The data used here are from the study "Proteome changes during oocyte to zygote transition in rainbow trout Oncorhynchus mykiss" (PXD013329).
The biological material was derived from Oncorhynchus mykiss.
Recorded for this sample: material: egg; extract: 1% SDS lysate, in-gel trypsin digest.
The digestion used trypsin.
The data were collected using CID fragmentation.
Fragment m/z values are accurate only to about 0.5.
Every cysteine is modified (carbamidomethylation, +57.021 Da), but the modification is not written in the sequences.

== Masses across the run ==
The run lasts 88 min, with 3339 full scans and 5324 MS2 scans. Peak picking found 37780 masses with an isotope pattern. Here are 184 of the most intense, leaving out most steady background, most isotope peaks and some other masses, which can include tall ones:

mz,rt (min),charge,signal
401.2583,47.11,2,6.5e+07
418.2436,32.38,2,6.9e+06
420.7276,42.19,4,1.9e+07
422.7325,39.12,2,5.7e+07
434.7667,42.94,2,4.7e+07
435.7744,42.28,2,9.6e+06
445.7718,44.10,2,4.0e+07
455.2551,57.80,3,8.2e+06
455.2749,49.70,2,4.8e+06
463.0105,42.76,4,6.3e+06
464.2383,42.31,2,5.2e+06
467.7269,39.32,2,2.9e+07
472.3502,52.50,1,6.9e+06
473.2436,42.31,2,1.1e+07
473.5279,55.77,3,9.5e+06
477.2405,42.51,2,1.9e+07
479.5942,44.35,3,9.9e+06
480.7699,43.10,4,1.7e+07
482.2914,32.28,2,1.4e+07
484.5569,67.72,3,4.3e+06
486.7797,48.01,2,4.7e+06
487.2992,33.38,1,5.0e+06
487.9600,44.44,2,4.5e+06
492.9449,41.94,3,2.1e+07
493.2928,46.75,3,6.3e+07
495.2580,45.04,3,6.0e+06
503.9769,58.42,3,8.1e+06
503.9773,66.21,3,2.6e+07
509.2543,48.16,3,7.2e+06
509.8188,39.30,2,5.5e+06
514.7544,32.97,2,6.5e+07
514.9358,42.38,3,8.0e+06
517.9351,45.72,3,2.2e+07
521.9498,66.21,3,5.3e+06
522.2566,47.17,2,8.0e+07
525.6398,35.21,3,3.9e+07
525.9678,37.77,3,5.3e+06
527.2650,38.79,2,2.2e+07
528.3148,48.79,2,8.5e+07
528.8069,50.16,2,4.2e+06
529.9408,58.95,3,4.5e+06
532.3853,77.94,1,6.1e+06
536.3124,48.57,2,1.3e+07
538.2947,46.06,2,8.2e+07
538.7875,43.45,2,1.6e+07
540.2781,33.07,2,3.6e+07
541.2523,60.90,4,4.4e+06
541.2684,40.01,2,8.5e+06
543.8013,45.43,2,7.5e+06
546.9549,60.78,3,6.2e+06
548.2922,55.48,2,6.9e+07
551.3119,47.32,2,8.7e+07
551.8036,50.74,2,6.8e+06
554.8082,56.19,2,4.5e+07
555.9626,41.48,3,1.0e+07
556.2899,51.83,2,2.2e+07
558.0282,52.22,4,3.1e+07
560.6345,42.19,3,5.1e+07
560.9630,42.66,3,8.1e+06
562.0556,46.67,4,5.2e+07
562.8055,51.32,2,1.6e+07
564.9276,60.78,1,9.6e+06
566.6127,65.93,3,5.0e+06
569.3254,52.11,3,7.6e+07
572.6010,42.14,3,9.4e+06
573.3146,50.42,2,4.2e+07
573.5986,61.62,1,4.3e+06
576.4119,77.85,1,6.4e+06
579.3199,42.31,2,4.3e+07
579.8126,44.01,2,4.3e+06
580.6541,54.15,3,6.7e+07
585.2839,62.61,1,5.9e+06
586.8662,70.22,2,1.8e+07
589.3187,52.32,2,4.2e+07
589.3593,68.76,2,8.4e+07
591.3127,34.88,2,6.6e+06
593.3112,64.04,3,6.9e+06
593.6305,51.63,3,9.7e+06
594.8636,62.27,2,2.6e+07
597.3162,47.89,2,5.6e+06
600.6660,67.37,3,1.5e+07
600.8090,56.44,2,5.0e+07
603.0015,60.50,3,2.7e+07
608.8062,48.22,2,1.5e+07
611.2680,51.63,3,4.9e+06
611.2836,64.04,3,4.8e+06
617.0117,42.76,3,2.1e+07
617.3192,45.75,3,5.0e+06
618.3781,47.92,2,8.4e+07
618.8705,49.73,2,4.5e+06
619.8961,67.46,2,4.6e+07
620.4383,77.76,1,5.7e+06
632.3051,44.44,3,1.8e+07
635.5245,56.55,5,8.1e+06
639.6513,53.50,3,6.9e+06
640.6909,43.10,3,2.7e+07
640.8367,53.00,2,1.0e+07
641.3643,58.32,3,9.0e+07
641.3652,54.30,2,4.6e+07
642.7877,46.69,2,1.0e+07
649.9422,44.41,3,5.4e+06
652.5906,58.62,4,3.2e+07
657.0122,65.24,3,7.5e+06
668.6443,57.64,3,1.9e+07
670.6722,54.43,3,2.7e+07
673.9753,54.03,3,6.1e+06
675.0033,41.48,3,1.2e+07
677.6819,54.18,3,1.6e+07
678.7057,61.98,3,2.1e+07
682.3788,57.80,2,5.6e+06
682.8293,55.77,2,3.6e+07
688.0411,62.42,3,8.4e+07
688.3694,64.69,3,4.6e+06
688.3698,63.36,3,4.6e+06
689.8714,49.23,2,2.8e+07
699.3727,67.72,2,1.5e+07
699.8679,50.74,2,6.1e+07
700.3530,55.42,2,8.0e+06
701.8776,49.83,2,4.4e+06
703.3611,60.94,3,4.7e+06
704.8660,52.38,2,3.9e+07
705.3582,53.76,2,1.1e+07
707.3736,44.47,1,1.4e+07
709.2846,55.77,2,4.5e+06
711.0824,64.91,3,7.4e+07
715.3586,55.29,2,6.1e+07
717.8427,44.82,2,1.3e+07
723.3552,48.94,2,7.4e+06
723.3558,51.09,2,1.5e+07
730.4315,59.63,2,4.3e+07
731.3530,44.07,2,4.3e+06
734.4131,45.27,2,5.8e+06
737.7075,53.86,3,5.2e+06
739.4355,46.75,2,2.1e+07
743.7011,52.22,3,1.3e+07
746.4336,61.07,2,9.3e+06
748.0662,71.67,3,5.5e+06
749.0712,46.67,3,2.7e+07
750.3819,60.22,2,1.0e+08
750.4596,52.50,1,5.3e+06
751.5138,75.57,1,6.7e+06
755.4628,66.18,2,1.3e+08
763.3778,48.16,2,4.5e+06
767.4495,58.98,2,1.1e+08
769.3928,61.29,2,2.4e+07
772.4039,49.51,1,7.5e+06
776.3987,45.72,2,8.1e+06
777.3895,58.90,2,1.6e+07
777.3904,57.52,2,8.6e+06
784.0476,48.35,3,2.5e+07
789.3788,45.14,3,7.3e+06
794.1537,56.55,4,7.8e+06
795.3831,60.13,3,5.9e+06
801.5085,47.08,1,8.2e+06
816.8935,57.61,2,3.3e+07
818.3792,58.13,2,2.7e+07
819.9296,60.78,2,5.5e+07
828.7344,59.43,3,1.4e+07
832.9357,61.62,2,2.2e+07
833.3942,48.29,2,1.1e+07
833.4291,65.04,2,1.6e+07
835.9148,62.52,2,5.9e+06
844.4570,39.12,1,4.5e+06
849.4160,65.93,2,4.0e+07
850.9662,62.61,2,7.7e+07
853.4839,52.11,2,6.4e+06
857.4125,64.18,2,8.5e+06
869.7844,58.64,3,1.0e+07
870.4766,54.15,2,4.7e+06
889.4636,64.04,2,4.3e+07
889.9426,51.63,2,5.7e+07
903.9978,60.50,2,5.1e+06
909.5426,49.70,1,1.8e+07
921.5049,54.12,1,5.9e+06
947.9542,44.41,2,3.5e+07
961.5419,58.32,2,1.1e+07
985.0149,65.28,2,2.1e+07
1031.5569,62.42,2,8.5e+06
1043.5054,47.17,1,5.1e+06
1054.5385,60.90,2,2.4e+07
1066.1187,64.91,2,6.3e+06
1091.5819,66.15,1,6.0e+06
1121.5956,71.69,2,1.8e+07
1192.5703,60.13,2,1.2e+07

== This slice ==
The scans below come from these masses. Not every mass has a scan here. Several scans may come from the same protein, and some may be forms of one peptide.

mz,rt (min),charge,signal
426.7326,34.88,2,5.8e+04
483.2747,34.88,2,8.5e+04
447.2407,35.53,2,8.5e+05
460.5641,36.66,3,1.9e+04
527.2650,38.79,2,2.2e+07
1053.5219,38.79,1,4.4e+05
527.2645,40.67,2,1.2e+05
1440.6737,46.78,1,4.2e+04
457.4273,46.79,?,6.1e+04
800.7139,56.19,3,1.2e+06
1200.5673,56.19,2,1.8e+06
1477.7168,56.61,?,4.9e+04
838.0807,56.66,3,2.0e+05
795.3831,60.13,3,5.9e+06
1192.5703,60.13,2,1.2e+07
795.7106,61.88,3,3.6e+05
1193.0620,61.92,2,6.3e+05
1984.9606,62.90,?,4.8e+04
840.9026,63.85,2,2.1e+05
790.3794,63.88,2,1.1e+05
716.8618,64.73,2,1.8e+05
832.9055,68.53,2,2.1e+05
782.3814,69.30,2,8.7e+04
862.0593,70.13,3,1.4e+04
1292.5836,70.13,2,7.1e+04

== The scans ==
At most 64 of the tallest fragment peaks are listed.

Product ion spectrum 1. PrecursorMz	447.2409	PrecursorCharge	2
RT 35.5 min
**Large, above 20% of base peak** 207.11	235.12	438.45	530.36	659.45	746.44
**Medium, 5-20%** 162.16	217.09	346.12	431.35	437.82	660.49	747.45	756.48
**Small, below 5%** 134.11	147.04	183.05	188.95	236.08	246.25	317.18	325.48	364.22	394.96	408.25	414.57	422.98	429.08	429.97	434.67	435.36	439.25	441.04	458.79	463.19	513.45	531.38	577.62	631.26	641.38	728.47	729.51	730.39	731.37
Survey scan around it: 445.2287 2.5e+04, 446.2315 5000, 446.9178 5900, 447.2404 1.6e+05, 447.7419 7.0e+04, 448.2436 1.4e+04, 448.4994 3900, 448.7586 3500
Possible identities:
- FSEVNAVK, 99%
Protein: Vitellogenin (vtg1, Q92093)
Peak annotations:
659.45: y6
438.45: precursor-H2O(2+)
746.44: y7
235.12: b2
530.36: y5
207.11: a2
431.35: y4
660.49: y6 13C
747.45: b7
346.12: b3-H2O
217.09: b2-H2O
730.39: b7-NH3
463.19: b4
364.22: b3
246.25: y2
631.26: b6-NH3
641.38: y6-H2O
147.04: y1
728.47: y7-H2O
435.36: a4
531.38: y5 13C
731.37: b7-NH3 13C

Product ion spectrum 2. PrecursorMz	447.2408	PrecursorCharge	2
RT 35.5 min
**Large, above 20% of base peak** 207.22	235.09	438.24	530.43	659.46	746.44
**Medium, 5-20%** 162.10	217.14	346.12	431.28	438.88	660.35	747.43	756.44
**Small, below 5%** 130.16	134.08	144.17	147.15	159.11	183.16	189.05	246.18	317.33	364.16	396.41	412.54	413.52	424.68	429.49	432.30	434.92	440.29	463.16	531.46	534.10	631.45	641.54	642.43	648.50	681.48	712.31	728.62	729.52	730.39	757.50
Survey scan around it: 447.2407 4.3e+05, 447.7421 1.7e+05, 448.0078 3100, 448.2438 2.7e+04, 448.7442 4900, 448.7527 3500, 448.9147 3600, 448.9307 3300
Same precursor as scan 1 and at about the same time. The peaks in common include that scan's b4, b7, y1, y2, y4, y5, y6 and y7.
Possible identities:
- FSEVNAVK, 99%
Protein: Vitellogenin (vtg1, Q92093)
Peak annotations:
659.46: y6
438.24: precursor-H2O(2+)
746.44: y7
235.09: b2
530.43: y5
207.22: a2
431.28: y4
660.35: y6 13C
747.43: b7
217.14: b2-H2O
346.12: b3-H2O
147.15: y1
463.16: b4
246.18: y2
730.39: b7-NH3
531.46: y5 13C
364.16: b3
317.33: y3
432.30: y4 13C

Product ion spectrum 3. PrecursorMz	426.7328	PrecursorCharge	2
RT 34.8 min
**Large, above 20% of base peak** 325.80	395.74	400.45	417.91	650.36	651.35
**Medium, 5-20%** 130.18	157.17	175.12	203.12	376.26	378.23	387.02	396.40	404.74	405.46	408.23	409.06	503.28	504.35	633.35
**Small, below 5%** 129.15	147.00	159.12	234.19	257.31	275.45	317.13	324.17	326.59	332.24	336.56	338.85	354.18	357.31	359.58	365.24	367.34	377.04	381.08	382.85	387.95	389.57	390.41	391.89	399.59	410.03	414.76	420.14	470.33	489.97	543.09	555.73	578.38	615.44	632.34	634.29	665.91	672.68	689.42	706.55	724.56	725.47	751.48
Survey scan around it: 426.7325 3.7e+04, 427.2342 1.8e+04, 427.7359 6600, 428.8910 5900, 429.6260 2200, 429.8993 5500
Possible identities:
- TTFNNKK, 99%
Protein: Vitellogenin (vtg1, Q92093)
Peak annotations:
417.91: precursor-H2O(2+)
650.36: y5
651.35: y5 13C
325.80: y5(2+)
203.12: b2
376.26: y6(2+)
175.12: a2
503.28: y4
633.35: y5-NH3
130.18: y1-NH3
332.24: b3-H2O
632.34: y5-H2O
706.55: b6
634.29: y5-NH3 13C

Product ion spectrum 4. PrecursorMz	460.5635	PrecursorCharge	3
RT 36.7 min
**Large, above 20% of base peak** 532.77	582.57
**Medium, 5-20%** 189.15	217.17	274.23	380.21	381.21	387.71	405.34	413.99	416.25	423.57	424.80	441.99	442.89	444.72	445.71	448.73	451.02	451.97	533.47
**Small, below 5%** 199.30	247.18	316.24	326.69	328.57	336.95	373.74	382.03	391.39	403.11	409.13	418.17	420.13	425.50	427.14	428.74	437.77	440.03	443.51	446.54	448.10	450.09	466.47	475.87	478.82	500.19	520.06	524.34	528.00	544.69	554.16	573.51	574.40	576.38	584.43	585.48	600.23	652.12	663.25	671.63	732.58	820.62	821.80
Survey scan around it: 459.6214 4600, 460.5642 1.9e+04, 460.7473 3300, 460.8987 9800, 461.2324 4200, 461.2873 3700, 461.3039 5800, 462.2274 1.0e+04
Possible identities:
- SEVNAVKCSMVR, 99%
Protein: Vitellogenin (vtg1, Q92093)
Peak annotations:
582.57: y10(2+)
532.77: y9(2+)
217.17: b2
444.72: b8(2+)
189.15: a2
274.23: y2
405.34: y3
475.87: y8(2+)
316.24: b3

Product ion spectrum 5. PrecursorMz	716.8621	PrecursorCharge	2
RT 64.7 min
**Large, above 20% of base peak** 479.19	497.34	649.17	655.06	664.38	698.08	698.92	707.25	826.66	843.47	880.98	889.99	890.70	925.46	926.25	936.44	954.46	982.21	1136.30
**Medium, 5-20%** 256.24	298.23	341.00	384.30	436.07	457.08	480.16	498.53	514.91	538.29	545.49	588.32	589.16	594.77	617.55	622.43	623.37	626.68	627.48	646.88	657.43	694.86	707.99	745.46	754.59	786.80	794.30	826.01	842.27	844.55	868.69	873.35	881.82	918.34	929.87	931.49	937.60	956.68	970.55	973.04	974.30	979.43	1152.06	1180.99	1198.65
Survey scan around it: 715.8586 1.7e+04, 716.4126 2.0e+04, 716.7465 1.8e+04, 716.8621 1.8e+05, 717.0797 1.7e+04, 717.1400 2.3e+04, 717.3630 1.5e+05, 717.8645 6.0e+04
Possible identities:
- LGVNLPCSLPFES, 99%
Protein: Vitellogenin (vtg1, Q92093)
Peak annotations:
936.44: y8
497.34: b5
954.46: b9
479.19: y4
918.34: y8-H2O
707.99: precursor-H2O(2+)
498.53: b5 13C
1198.65: b11
937.60: y8 13C
384.30: b4
754.59: b7

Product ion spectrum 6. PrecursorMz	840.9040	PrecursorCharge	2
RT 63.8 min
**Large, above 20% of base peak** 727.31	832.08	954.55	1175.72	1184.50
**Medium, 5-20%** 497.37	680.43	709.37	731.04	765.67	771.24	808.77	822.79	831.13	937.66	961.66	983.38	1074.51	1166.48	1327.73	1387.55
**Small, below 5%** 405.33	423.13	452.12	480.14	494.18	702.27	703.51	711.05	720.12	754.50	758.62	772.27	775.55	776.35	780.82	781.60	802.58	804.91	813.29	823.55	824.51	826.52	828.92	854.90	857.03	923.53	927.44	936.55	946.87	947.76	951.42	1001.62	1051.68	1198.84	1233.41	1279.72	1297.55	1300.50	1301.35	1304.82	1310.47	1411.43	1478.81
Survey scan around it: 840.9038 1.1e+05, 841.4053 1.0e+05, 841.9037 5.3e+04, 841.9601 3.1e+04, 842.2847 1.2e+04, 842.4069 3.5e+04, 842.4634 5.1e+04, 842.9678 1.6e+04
Relative to scan 5, this peptide measures about 248.08 Da heavier. The peaks in common include scan 5's b5, b7 and b9. Shifted by that mass: that scan's y4 to 727.31 (y6 here), y8 to 1184.50 (y10 here).
Possible identities:
- LGVNLPCSLPFESM(ox)T, 99%
Protein: Vitellogenin (vtg1, Q92093)
Peak annotations:
954.55: b9
727.31: y6
1184.50: y10
832.08: precursor-H2O(2+)
937.66: b9-NH3
709.37: y6-H2O
1327.73: b12
497.37: b5
1166.48: y10-H2O
927.44: y8
936.55: b9-H2O
1051.68: b10
1297.55: y11
754.50: b7

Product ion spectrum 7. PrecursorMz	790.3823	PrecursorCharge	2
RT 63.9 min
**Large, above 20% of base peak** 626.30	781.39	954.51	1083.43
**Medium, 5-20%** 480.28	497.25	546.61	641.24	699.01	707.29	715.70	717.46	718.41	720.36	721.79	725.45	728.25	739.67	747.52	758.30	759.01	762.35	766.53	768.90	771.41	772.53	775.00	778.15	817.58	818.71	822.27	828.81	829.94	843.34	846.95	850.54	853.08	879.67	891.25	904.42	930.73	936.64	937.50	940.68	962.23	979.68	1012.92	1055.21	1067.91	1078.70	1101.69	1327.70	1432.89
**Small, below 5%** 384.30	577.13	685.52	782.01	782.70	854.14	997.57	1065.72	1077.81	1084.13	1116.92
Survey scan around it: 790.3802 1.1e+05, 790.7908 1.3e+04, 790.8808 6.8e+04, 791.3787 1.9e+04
Against scan 6, the neutral mass is about 101.04 Da lighter. The two peak together, so the shorter may have broken off the longer in the ion source. The peaks in common include scan 6's b5, b9 and b12. Shifted by that mass: scan 6's y6 to 626.30 (y5 here), y10 to 1083.43 (y9 here).
Possible identities:
- LGVNLPCSLPFESM(ox), 75%
Protein: Vitellogenin (vtg1, Q92093), if the peptide is right
Peak annotations:
954.51: b9
626.30: y5
1083.43: y9
781.39: precursor-H2O(2+)
497.25: b5
1327.70: b12
937.50: b9-NH3
480.28: b5-NH3
384.30: b4

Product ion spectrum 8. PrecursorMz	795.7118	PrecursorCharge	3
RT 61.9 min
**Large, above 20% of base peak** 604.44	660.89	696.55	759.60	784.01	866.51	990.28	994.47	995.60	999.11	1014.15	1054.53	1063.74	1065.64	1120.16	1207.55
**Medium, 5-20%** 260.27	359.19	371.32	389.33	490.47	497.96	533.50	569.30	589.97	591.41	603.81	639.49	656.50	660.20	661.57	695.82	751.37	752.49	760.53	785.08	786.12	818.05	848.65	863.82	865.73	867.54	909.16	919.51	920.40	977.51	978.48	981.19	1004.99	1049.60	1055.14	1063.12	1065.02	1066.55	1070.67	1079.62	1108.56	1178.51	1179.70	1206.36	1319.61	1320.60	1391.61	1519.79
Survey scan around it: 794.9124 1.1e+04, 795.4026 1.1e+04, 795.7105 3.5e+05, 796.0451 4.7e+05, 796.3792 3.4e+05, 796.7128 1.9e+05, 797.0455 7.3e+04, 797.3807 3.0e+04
Possible identities:
- INMPLSCYQ(deam)VLAQDCTTELK, 95%
Protein: Vitellogenin (vtg1, Q92093)
Peak annotations:
1120.16: b19(2+)
1063.74: b18(2+)
1207.55: b10
1054.53: b18-H2O(2+)
660.89: b11(2+)
696.55: b12(2+)
999.11: b17(2+)
994.47: y8
866.51: y7
1014.15: y17(2+)
995.60: y8 13C
1065.64: y9
604.44: b10(2+)
1320.60: b11
867.54: y7 13C
260.27: y2
569.30: b5
751.37: y6
1066.55: y9 13C
589.97: y10(2+)
909.16: y15(2+)
533.50: y9(2+)
389.33: y3
818.05: b14(2+)
591.41: y5
1108.56: b9
865.73: y14(2+)
497.96: y8(2+)
1004.99: y17-H2O(2+)
1391.61: b12
371.32: y3-H2O
490.47: b8(2+) or y4
1178.51: y10
656.50: b6
1079.62: y18(2+)
639.49: y11(2+)
1519.79: b13
359.19: b3
977.51: y8-NH3
1070.67: y18-H2O(2+)

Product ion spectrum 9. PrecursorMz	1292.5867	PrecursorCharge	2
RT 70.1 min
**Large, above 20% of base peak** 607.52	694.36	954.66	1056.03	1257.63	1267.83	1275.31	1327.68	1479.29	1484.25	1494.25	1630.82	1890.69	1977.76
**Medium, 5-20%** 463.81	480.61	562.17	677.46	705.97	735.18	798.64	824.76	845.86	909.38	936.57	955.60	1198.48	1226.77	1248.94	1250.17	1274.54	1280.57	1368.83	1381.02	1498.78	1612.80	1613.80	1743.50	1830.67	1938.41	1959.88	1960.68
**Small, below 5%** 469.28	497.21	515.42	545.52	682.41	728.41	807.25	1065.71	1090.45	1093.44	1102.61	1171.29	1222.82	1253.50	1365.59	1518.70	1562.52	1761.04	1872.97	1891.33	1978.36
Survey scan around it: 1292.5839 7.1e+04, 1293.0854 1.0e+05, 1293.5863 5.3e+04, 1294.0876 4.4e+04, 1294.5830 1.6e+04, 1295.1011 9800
Relative to scan 6, this peptide measures about 903.37 Da heavier. Shared peaks include that scan's b5, b9 and b12. Moved by the same mass: that scan's y6 to 1630.82 (y14 here), y8 to 1830.67 (y16 here).
Possible identities:
- LGVNLPCSLPFESM(ox)TDLSPFDDN, 90%
Protein: Vitellogenin (vtg1, Q92093)
Peak annotations:
1630.82: y14
954.66: b9
694.36: y6
1977.76: b18
1890.69: b17
607.52: y5
1257.63: y11
1327.68: b12
1612.80: y14-H2O
1613.80: y14-H2O 13C
1198.48: b11
1959.88: b18-H2O
1830.67: y16
1743.50: y15
936.57: b9-H2O
955.60: b9 13C
1960.68: b18-H2O 13C
469.28: a5
1872.97: b17-H2O
497.21: b5
807.25: y7

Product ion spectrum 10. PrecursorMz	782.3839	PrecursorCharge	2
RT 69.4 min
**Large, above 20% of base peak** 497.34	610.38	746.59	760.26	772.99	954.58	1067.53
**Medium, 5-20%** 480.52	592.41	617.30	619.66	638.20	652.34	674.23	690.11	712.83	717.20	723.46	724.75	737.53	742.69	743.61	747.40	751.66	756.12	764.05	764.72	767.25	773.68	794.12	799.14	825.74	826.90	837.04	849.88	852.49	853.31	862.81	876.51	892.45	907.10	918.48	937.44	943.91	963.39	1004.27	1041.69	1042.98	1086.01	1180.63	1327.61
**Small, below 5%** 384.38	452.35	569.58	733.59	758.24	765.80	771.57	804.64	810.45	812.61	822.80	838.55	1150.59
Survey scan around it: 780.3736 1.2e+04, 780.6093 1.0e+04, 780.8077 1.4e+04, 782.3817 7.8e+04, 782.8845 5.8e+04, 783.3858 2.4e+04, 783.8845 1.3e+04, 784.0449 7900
Relative to scan 5, the neutral mass is about 131.04 Da heavier. The peaks in common include that scan's b4, b5 and b9. Moved by the same mass: that scan's y4 to 610.38 (y5 here), y8 to 1067.53 (y9 here).
Possible identities:
- LGVNLPCSLPFESM, 80%
Protein: Vitellogenin (vtg1, Q92093), if the peptide is right
Peak annotations:
954.58: b9
610.38: y5
1067.53: y9
497.34: b5
937.44: b9-NH3
773.68: precursor-H2O(2+)
1327.61: b12
723.46: y6
810.45: y7
384.38: b4

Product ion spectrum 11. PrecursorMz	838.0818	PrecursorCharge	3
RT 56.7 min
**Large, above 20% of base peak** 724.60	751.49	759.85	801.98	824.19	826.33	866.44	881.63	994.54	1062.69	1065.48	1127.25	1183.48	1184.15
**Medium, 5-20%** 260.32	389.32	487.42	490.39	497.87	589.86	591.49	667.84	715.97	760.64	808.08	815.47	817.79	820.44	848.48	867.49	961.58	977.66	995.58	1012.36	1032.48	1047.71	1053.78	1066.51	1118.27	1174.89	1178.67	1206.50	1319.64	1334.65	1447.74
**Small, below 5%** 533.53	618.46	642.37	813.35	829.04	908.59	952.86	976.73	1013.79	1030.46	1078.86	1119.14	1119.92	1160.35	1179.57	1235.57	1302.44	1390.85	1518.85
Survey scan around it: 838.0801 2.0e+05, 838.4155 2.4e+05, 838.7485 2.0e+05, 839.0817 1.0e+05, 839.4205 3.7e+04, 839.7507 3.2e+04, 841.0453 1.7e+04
Relative to scan 8, the neutral mass is about 127.11 Da heavier. Recurring here: that scan's y7, y8, y8(2+), y9, y9(2+), y10, y10(2+) and y17(2+). Moved by the same mass, divided by the ion's charge: that scan's b9 to 1235.57 (b10 here), b10 to 1334.65 (b11 here), b10(2+) to 667.84 (b11(2+) here), b11 to 1447.74 (b12 here), b11(2+) to 724.60 (b12(2+) here).
Possible identities:
- KINMPLSCYQVLAQDCTTELK, 99%
Protein: Vitellogenin (vtg1, Q92093)
Peak annotations:
1127.25: b19(2+)
1183.48: b20(2+)
1062.69: b18(2+)
1065.48: y9
824.19: b14(2+)
866.44: y7
724.60: b12(2+)
759.85: b13(2+)
994.54: y8
881.63: b15(2+)
751.49: y6
961.58: b16(2+)
1174.89: b20-H2O(2+)
487.42: b4
1118.27: b19-H2O(2+)
1012.36: b17(2+)
1178.67: y10
848.48: y7-H2O
1053.78: b18-H2O(2+)
667.84: b11(2+)
1334.65: b11
867.49: y7 13C
591.49: y5
1447.74: b12
1066.51: y9 13C
260.32: y2
589.86: y10(2+)
490.39: y4
995.58: y8 13C
497.87: y8(2+)
389.32: y3
1013.79: y17(2+)
618.46: b10(2+)
533.53: y9(2+)
908.59: y15(2+)
1179.57: y10 13C
1518.85: b13
1235.57: b10

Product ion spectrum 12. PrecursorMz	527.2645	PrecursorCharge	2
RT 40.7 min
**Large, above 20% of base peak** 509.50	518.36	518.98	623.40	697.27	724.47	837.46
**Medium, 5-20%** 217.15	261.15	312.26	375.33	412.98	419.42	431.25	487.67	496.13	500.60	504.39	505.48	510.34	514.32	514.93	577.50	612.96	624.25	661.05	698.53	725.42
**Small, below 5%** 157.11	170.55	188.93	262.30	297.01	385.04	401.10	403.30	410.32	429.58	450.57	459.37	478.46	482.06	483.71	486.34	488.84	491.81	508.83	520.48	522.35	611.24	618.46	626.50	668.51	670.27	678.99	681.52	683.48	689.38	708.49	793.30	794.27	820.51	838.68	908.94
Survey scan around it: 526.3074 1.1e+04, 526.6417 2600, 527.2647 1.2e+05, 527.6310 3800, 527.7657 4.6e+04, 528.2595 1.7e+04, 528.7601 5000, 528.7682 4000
Possible identities:
- DTLTTFNNK, 98%
Protein: Vitellogenin (vtg1, Q92093)
Peak annotations:
518.36: precursor-H2O(2+)
724.47: y6
623.40: y5
837.46: y7
431.25: b4
725.42: y6 13C
312.26: b3-H2O or y5(2+)
514.32: b5-H2O
217.15: b2
261.15: y2
624.25: y5 13C
375.33: y3
522.35: y4
820.51: y7-NH3
403.30: a4

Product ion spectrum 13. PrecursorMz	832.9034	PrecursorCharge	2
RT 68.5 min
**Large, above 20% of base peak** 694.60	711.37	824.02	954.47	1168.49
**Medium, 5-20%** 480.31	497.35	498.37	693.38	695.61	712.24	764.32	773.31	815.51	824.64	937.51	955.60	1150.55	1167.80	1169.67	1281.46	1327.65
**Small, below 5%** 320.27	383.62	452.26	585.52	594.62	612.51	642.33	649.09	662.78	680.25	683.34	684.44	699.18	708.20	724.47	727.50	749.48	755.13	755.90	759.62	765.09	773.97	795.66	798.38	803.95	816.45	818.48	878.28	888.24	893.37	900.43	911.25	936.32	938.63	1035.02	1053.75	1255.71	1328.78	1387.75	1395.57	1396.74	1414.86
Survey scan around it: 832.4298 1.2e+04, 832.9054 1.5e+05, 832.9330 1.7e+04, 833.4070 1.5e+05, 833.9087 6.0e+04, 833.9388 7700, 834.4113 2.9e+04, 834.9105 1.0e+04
Compared with scan 6, the neutral mass is about 16.00 Da lighter. Shared peaks include scan 6's b5, b9 and b12. Shifted by that mass: that scan's y6 to 711.37, y8 to 911.25, y10 to 1168.49, y11 to 1281.46.
Possible identities:
- LGVNLPCSLPFESMT, 99%
Protein: Vitellogenin (vtg1, Q92093)
Peak annotations:
954.47: b9
711.37: y6
824.02: precursor-H2O(2+)
1168.49: y10
497.35: b5
937.51: b9-NH3
693.38: y6-H2O
1150.55: y10-H2O
1327.65: b12
955.60: b9 13C
480.31: b5-NH3
712.24: y6 13C
1169.67: y10 13C
498.37: b5 13C
1281.46: y11
911.25: y8
1396.74: b13-H2O
1328.78: b12 13C
938.63: b9-NH3 13C
1414.86: b13
1395.57: y12
893.37: y8-H2O

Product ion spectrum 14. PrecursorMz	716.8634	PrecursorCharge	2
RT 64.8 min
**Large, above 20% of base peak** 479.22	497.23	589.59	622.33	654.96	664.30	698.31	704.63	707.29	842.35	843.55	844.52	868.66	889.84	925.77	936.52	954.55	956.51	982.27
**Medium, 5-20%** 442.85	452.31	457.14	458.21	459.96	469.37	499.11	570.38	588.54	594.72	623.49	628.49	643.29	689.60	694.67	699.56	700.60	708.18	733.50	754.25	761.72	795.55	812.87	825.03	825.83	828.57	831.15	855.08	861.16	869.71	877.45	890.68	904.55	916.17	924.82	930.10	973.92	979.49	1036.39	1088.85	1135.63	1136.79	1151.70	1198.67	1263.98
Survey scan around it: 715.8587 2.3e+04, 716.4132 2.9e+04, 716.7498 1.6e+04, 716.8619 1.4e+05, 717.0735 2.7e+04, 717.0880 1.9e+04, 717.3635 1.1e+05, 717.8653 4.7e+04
Possible identities:
- LGVNLPCSLPFES, 45%
Protein: Vitellogenin (vtg1, Q92093), if the peptide is right
Peak annotations:
954.55: b9
479.22: y4
936.52: y8
497.23: b5
754.25: b7
1198.67: b11
469.37: a5

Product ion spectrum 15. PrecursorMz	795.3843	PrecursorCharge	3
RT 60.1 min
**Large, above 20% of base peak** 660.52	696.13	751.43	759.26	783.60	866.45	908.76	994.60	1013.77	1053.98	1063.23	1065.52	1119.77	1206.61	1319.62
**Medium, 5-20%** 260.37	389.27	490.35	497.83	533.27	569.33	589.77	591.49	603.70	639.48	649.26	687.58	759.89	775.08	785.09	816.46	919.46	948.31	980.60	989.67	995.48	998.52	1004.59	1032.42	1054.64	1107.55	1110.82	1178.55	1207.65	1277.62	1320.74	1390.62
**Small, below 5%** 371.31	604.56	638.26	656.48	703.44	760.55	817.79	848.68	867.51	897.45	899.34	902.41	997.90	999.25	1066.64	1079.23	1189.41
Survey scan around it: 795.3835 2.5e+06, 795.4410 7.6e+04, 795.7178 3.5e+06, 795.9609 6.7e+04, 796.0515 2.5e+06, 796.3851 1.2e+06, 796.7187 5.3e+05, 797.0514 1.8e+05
Compared with scan 8, the neutral mass is about 0.98 Da lighter. Shared peaks include that scan's y8(2+), y9, y9(2+), y10, y10(2+), y15(2+), y17(2+) and y18(2+).
Possible identities:
- INMPLSCYQVLAQDCTTELK, 99%
Protein: Vitellogenin (vtg1, Q92093)
Peak annotations:
1063.23: b18(2+)
1119.77: b19(2+)
866.45: y7
660.52: b11(2+)
994.60: y8
1065.52: y9
696.13: b12(2+)
1206.61: b10
1053.98: b18-H2O(2+)
1319.62: b11
908.76: y15(2+)
1013.77: y17(2+)
751.43: y6
989.67: b17-H2O(2+)
998.52: b17(2+)
569.33: b5
603.70: b10(2+)
260.37: y2
589.77: y10(2+)
533.27: y9(2+)
1110.82: b19-H2O(2+)
995.48: y8 13C
1390.62: b12
1107.55: b9
1178.55: y10
591.49: y5
389.27: y3
1320.74: b11 13C
1207.65: b10 13C
816.46: b7
785.09: y13(2+)
490.35: y4
1277.62: y11
759.89: b13(2+)
497.83: y8(2+)
1004.59: y17-H2O(2+)
1066.64: y9 13C
656.48: b6
1079.23: y18(2+)
867.51: y7 13C
371.31: y3-H2O
897.45: b15(2+)
703.44: y12(2+)

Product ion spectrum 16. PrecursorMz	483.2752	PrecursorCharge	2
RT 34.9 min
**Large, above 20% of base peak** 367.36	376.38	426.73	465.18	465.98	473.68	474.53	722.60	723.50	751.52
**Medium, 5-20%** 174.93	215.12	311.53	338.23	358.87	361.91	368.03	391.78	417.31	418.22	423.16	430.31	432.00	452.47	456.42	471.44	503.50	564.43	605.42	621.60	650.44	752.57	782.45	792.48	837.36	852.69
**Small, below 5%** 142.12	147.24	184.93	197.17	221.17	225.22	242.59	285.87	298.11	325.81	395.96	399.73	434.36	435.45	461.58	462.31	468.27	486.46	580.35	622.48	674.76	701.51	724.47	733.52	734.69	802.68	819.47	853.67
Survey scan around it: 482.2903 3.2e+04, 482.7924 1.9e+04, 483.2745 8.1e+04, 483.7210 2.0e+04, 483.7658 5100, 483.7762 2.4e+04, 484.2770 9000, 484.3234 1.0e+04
Relative to scan 3, the neutral mass is about 113.08 Da heavier. The two peak together, so the shorter may have broken off the longer in the ion source. Recurring here: scan 3's y4, y5 and y6(2+). Shifted by that mass: that scan's b6 to 819.47 (b7 here).
Possible identities:
- LTTFNNKK, 98%
Protein: Vitellogenin (vtg1, Q92093)
Peak annotations:
474.53: precursor-H2O(2+)
751.52: y6
376.38: y6(2+)
426.73: y7(2+)
650.44: y5
752.57: y6 13C
215.12: b2
503.50: y4
147.24: y1
819.47: b7
298.11: b3-H2O
197.17: b2-H2O
733.52: y6-H2O

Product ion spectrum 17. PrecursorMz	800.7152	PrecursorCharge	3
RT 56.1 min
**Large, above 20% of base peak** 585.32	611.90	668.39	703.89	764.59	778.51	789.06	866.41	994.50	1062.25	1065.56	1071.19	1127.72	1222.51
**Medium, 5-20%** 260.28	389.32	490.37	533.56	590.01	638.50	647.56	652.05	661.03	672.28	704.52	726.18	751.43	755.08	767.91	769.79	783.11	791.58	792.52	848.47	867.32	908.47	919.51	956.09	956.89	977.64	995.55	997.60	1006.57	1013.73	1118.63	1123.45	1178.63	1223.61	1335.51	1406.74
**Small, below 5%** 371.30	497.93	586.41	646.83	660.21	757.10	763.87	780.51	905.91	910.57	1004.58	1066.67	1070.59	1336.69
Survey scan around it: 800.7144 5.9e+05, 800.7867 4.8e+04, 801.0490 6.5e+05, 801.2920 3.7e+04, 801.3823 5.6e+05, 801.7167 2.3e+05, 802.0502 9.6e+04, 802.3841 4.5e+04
Against scan 15, this peptide measures about 15.99 Da heavier. Recurring here: scan 15's y8, y8(2+), y9, y9(2+), y10, y10(2+), y15(2+) and y17(2+). Moved by the same mass, divided by the ion's charge: scan 15's b5 to 585.32, b6 to 672.28, b9 to 1123.45, b10 to 1222.51, b10(2+) to 611.90.
Possible identities:
- INM(ox)PLSCYQVLAQDCTTELK, 98%
Protein: Vitellogenin (vtg1, Q92093)
Peak annotations:
1071.19: b18(2+)
1127.72: b19(2+)
1062.25: b18-H2O(2+)
866.41: y7
994.50: y8
668.39: b11(2+)
611.90: b10(2+)
1065.56: y9
1222.51: b10
585.32: b5
751.43: y6
1006.57: b17(2+)
260.28: y2
908.47: y15(2+)
997.60: b17-H2O(2+)
956.09: b16(2+) or y16-H2O(2+)
490.37: y4
389.32: y3
533.56: y9(2+)
1178.63: y10
1013.73: y17(2+)
767.91: b13(2+)
1123.45: b9
590.01: y10(2+)
1118.63: b19-H2O(2+)
1223.61: b10 13C
848.47: y7-H2O
867.32: y7 13C
1406.74: b12
672.28: b6
586.41: b5 13C
371.30: y3-H2O
1066.67: y9 13C
497.93: y8(2+)
1004.58: y17-H2O(2+)

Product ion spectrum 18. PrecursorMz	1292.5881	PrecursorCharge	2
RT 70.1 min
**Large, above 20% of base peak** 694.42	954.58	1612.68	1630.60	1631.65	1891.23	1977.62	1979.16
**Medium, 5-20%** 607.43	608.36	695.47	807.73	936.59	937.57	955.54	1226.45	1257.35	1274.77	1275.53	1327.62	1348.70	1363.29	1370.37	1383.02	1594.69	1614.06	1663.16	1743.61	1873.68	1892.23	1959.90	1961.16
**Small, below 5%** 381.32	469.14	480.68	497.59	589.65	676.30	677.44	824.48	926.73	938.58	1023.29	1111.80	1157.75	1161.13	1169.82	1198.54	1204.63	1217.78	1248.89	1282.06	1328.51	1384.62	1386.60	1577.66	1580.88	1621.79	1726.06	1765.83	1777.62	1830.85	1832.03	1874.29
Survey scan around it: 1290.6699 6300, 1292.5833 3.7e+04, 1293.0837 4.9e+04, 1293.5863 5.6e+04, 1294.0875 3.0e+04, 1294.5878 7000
Same precursor as scan 9 and at about the same time. Recurring here: scan 9's b12, b18, y5, y6, y11, y14, y15 and y16.
Possible identities:
- LGVNLPCSLPFESM(ox)TDLSPFDDN, 99%
Protein: Vitellogenin (vtg1, Q92093)
Peak annotations:
1630.60: y14
1631.65: y14 13C
954.58: b9
1977.62: b18
1891.23: b17
694.42: y6
1612.68: y14-H2O
1959.90: b18-H2O
937.57: b9-NH3
607.43: y5
1257.35: y11
1892.23: b17 13C
936.59: b9-H2O
955.54: b9 13C
1743.61: y15
1873.68: b17-NH3
1327.62: b12
695.47: y6 13C
608.36: y5 13C
1830.85: y16
1023.29: y9
1328.51: b12 13C
1832.03: y16 13C
1198.54: b11
676.30: y6-H2O
938.58: b9-NH3 13C
1386.60: y12
824.48: b8-NH3

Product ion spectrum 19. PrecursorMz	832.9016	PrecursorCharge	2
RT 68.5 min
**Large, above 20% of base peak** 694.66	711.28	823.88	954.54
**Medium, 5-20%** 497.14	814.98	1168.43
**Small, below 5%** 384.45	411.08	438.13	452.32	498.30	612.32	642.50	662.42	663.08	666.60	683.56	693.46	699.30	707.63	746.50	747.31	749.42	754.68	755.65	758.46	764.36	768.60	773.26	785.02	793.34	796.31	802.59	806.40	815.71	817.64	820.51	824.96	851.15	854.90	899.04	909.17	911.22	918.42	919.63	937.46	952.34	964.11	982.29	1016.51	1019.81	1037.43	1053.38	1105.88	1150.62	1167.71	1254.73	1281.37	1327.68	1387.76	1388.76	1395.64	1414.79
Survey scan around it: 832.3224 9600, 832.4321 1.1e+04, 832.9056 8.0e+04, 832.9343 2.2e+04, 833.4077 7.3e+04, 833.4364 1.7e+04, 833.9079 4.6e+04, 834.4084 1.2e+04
Same precursor as scan 13 and at about the same time. The peaks in common include scan 13's b5, b9, b12, b13, y6 and y10.
Possible identities:
- LGVNLPCSLPFESMT, 90%
Protein: Vitellogenin (vtg1, Q92093)
Peak annotations:
954.54: b9
711.28: y6
823.88: precursor-H2O(2+)
1168.43: y10
497.14: b5
1150.62: y10-H2O
937.46: b9-NH3
1327.68: b12
1053.38: y9-H2O
806.40: y7-H2O
1414.79: b13
498.30: b5 13C

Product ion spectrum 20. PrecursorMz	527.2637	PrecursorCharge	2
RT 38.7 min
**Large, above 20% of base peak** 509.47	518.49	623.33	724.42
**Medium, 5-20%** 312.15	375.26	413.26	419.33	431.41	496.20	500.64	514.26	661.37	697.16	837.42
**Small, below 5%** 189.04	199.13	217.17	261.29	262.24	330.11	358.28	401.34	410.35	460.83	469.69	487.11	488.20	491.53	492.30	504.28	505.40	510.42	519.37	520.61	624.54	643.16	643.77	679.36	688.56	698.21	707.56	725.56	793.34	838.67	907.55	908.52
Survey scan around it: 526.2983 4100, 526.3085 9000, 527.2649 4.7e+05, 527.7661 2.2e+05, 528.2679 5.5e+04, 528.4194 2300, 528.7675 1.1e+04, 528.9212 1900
Same precursor as scan 12, but 2 min earlier. Recurring here: that scan's b2, b4, y2, y3, y5, y6 and y7.
Possible identities:
- DTLTTFNNK, 99%
Protein: Vitellogenin (vtg1, Q92093)
Peak annotations:
518.49: precursor-H2O(2+)
724.42: y6
623.33: y5
837.42: y7
312.15: b3-H2O or y5(2+)
431.41: b4
419.33: y7(2+)
375.26: y3
514.26: b5-H2O
413.26: b4-H2O
661.37: b6-H2O
505.40: y4-NH3
679.36: b6
217.17: b2
330.11: b3
410.35: y7-H2O(2+)
189.04: a2
261.29: y2
725.56: y6 13C

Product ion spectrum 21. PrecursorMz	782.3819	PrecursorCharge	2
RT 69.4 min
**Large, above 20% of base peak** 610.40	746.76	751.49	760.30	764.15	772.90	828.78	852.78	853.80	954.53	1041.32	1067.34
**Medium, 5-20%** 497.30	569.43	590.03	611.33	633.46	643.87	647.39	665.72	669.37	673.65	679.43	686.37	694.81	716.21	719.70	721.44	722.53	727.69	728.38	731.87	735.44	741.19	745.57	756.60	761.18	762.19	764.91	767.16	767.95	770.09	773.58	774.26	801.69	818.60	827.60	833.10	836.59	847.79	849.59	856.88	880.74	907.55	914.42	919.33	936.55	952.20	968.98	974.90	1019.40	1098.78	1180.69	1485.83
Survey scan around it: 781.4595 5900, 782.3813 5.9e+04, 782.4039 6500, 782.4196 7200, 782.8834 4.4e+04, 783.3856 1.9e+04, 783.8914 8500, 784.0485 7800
Possible identities:
- LGVNLPCSLPFESM, 35%
Protein: Vitellogenin (vtg1, Q92093), if the peptide is right
Peak annotations:
954.53: b9
610.40: y5
1067.34: y9
772.90: precursor-H2O(2+)
497.30: b5
1180.69: y10 or b11-H2O
936.55: b9-H2O
611.33: y5 13C

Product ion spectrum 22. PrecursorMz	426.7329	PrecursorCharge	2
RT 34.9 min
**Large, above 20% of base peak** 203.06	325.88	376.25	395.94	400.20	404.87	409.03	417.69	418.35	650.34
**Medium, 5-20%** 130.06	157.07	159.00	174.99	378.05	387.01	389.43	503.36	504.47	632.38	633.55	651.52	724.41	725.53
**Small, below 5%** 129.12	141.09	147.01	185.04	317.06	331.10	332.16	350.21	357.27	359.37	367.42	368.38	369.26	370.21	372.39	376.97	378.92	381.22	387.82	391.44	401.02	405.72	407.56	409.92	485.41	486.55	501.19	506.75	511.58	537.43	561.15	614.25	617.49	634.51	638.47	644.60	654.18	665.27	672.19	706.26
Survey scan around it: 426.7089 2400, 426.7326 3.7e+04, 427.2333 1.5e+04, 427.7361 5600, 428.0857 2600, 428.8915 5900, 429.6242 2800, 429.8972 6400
Same precursor as scan 3 and at about the same time. The peaks in common include scan 3's b2, y4, y5, y5(2+) and y6(2+).
Possible identities:
- TTFNNKK, 99%
Protein: Vitellogenin (vtg1, Q92093)
Peak annotations:
650.34: y5
417.69: precursor-H2O(2+)
325.88: y5(2+)
203.06: b2
376.25: y6(2+)
651.52: y5 13C
174.99: a2
503.36: y4
130.06: y1-NH3
389.43: y3
129.12: y1-H2O
185.04: b2-H2O
332.16: b3-H2O
147.01: y1

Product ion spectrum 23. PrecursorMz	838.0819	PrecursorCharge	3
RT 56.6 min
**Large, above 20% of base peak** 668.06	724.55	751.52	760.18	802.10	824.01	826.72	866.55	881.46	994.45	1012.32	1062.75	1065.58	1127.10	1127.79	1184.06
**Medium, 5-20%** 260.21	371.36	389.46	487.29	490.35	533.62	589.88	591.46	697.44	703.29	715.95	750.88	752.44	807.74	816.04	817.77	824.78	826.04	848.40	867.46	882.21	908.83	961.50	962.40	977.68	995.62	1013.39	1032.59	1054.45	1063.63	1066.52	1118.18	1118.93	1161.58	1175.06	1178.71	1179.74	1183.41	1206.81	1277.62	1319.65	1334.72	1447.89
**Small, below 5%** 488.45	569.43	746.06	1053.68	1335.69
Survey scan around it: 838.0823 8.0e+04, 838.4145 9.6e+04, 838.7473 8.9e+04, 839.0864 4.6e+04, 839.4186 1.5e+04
The same precursor as scan 11 and at about the same time. Recurring here: that scan's y6, y7, y8, y9, y9(2+), y10, y10(2+) and y15(2+).
Possible identities:
- KINMPLSCYQVLAQDCTTELK, 99%
Protein: Vitellogenin (vtg1, Q92093)
Peak annotations:
1184.06: b20(2+)
1127.10: b19(2+)
760.18: b13(2+)
1065.58: y9
824.01: b14(2+)
994.45: y8
866.55: y7
1062.75: b18(2+)
724.55: b12(2+)
881.46: b15(2+)
1012.32: b17(2+)
668.06: b11(2+)
751.52: y6
1066.52: y9 13C
1178.71: y10
995.62: y8 13C
487.29: b4
848.40: y7-H2O
961.50: b16(2+)
490.35: y4
867.46: y7 13C
1334.72: b11
533.62: y9(2+)
389.46: y3
371.36: y3-H2O
260.21: y2
752.44: y6 13C
1118.18: b19-H2O(2+)
1179.74: y10 13C
589.88: y10(2+)
591.46: y5
1277.62: y11
697.44: b6
1447.89: b12
908.83: y15(2+)
1053.68: b18-H2O(2+)
1335.69: b11 13C
488.45: b4 13C

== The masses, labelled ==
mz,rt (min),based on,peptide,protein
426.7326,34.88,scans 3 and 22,TTFNNKK,vtg1
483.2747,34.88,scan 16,LTTFNNKK,vtg1
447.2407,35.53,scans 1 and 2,FSEVNAVK,vtg1
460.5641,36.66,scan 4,SEVNAVKCSMVR,vtg1
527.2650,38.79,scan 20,DTLTTFNNK,vtg1
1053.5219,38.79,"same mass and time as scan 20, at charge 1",DTLTTFNNK,vtg1
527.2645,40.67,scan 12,DTLTTFNNK,vtg1
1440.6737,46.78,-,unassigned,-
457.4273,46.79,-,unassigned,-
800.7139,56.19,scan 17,INM(ox)PLSCYQVLAQDCTTELK,vtg1
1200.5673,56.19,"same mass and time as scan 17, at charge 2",INM(ox)PLSCYQVLAQDCTTELK,vtg1
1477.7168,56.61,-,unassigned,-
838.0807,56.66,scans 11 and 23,KINMPLSCYQVLAQDCTTELK,vtg1
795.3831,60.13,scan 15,INMPLSCYQVLAQDCTTELK,vtg1
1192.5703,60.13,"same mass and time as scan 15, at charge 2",INMPLSCYQVLAQDCTTELK,vtg1
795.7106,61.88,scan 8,INMPLSCYQ(deam)VLAQDCTTELK,vtg1
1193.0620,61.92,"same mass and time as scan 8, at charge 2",INMPLSCYQ(deam)VLAQDCTTELK,vtg1
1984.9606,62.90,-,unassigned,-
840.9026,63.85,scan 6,LGVNLPCSLPFESM(ox)T,vtg1
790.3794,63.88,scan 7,LGVNLPCSLPFESM(ox) (uncertain),"vtg1, if the peptide is right"
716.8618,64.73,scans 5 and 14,LGVNLPCSLPFES,vtg1
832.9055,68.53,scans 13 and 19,LGVNLPCSLPFESMT,vtg1
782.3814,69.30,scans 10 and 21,LGVNLPCSLPFESM (uncertain),"vtg1, if the peptide is right"
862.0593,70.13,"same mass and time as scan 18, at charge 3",LGVNLPCSLPFESM(ox)TDLSPFDDN,vtg1
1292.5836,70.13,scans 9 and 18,LGVNLPCSLPFESM(ox)TDLSPFDDN,vtg1

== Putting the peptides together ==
- Scans 1, 2, 3, 4, 5, 6, 8, 9, 11, 12, 13, 15, 16, 17, 18, 19, 20, 22 and 23: 10 peptides of Vitellogenin (vtg1, Q92093). These scans cover residues 1352-1374, 1383-1405 and 1407-1427 of its 1659 residues. Scans 7, 10, 14 and 21 may belong here too.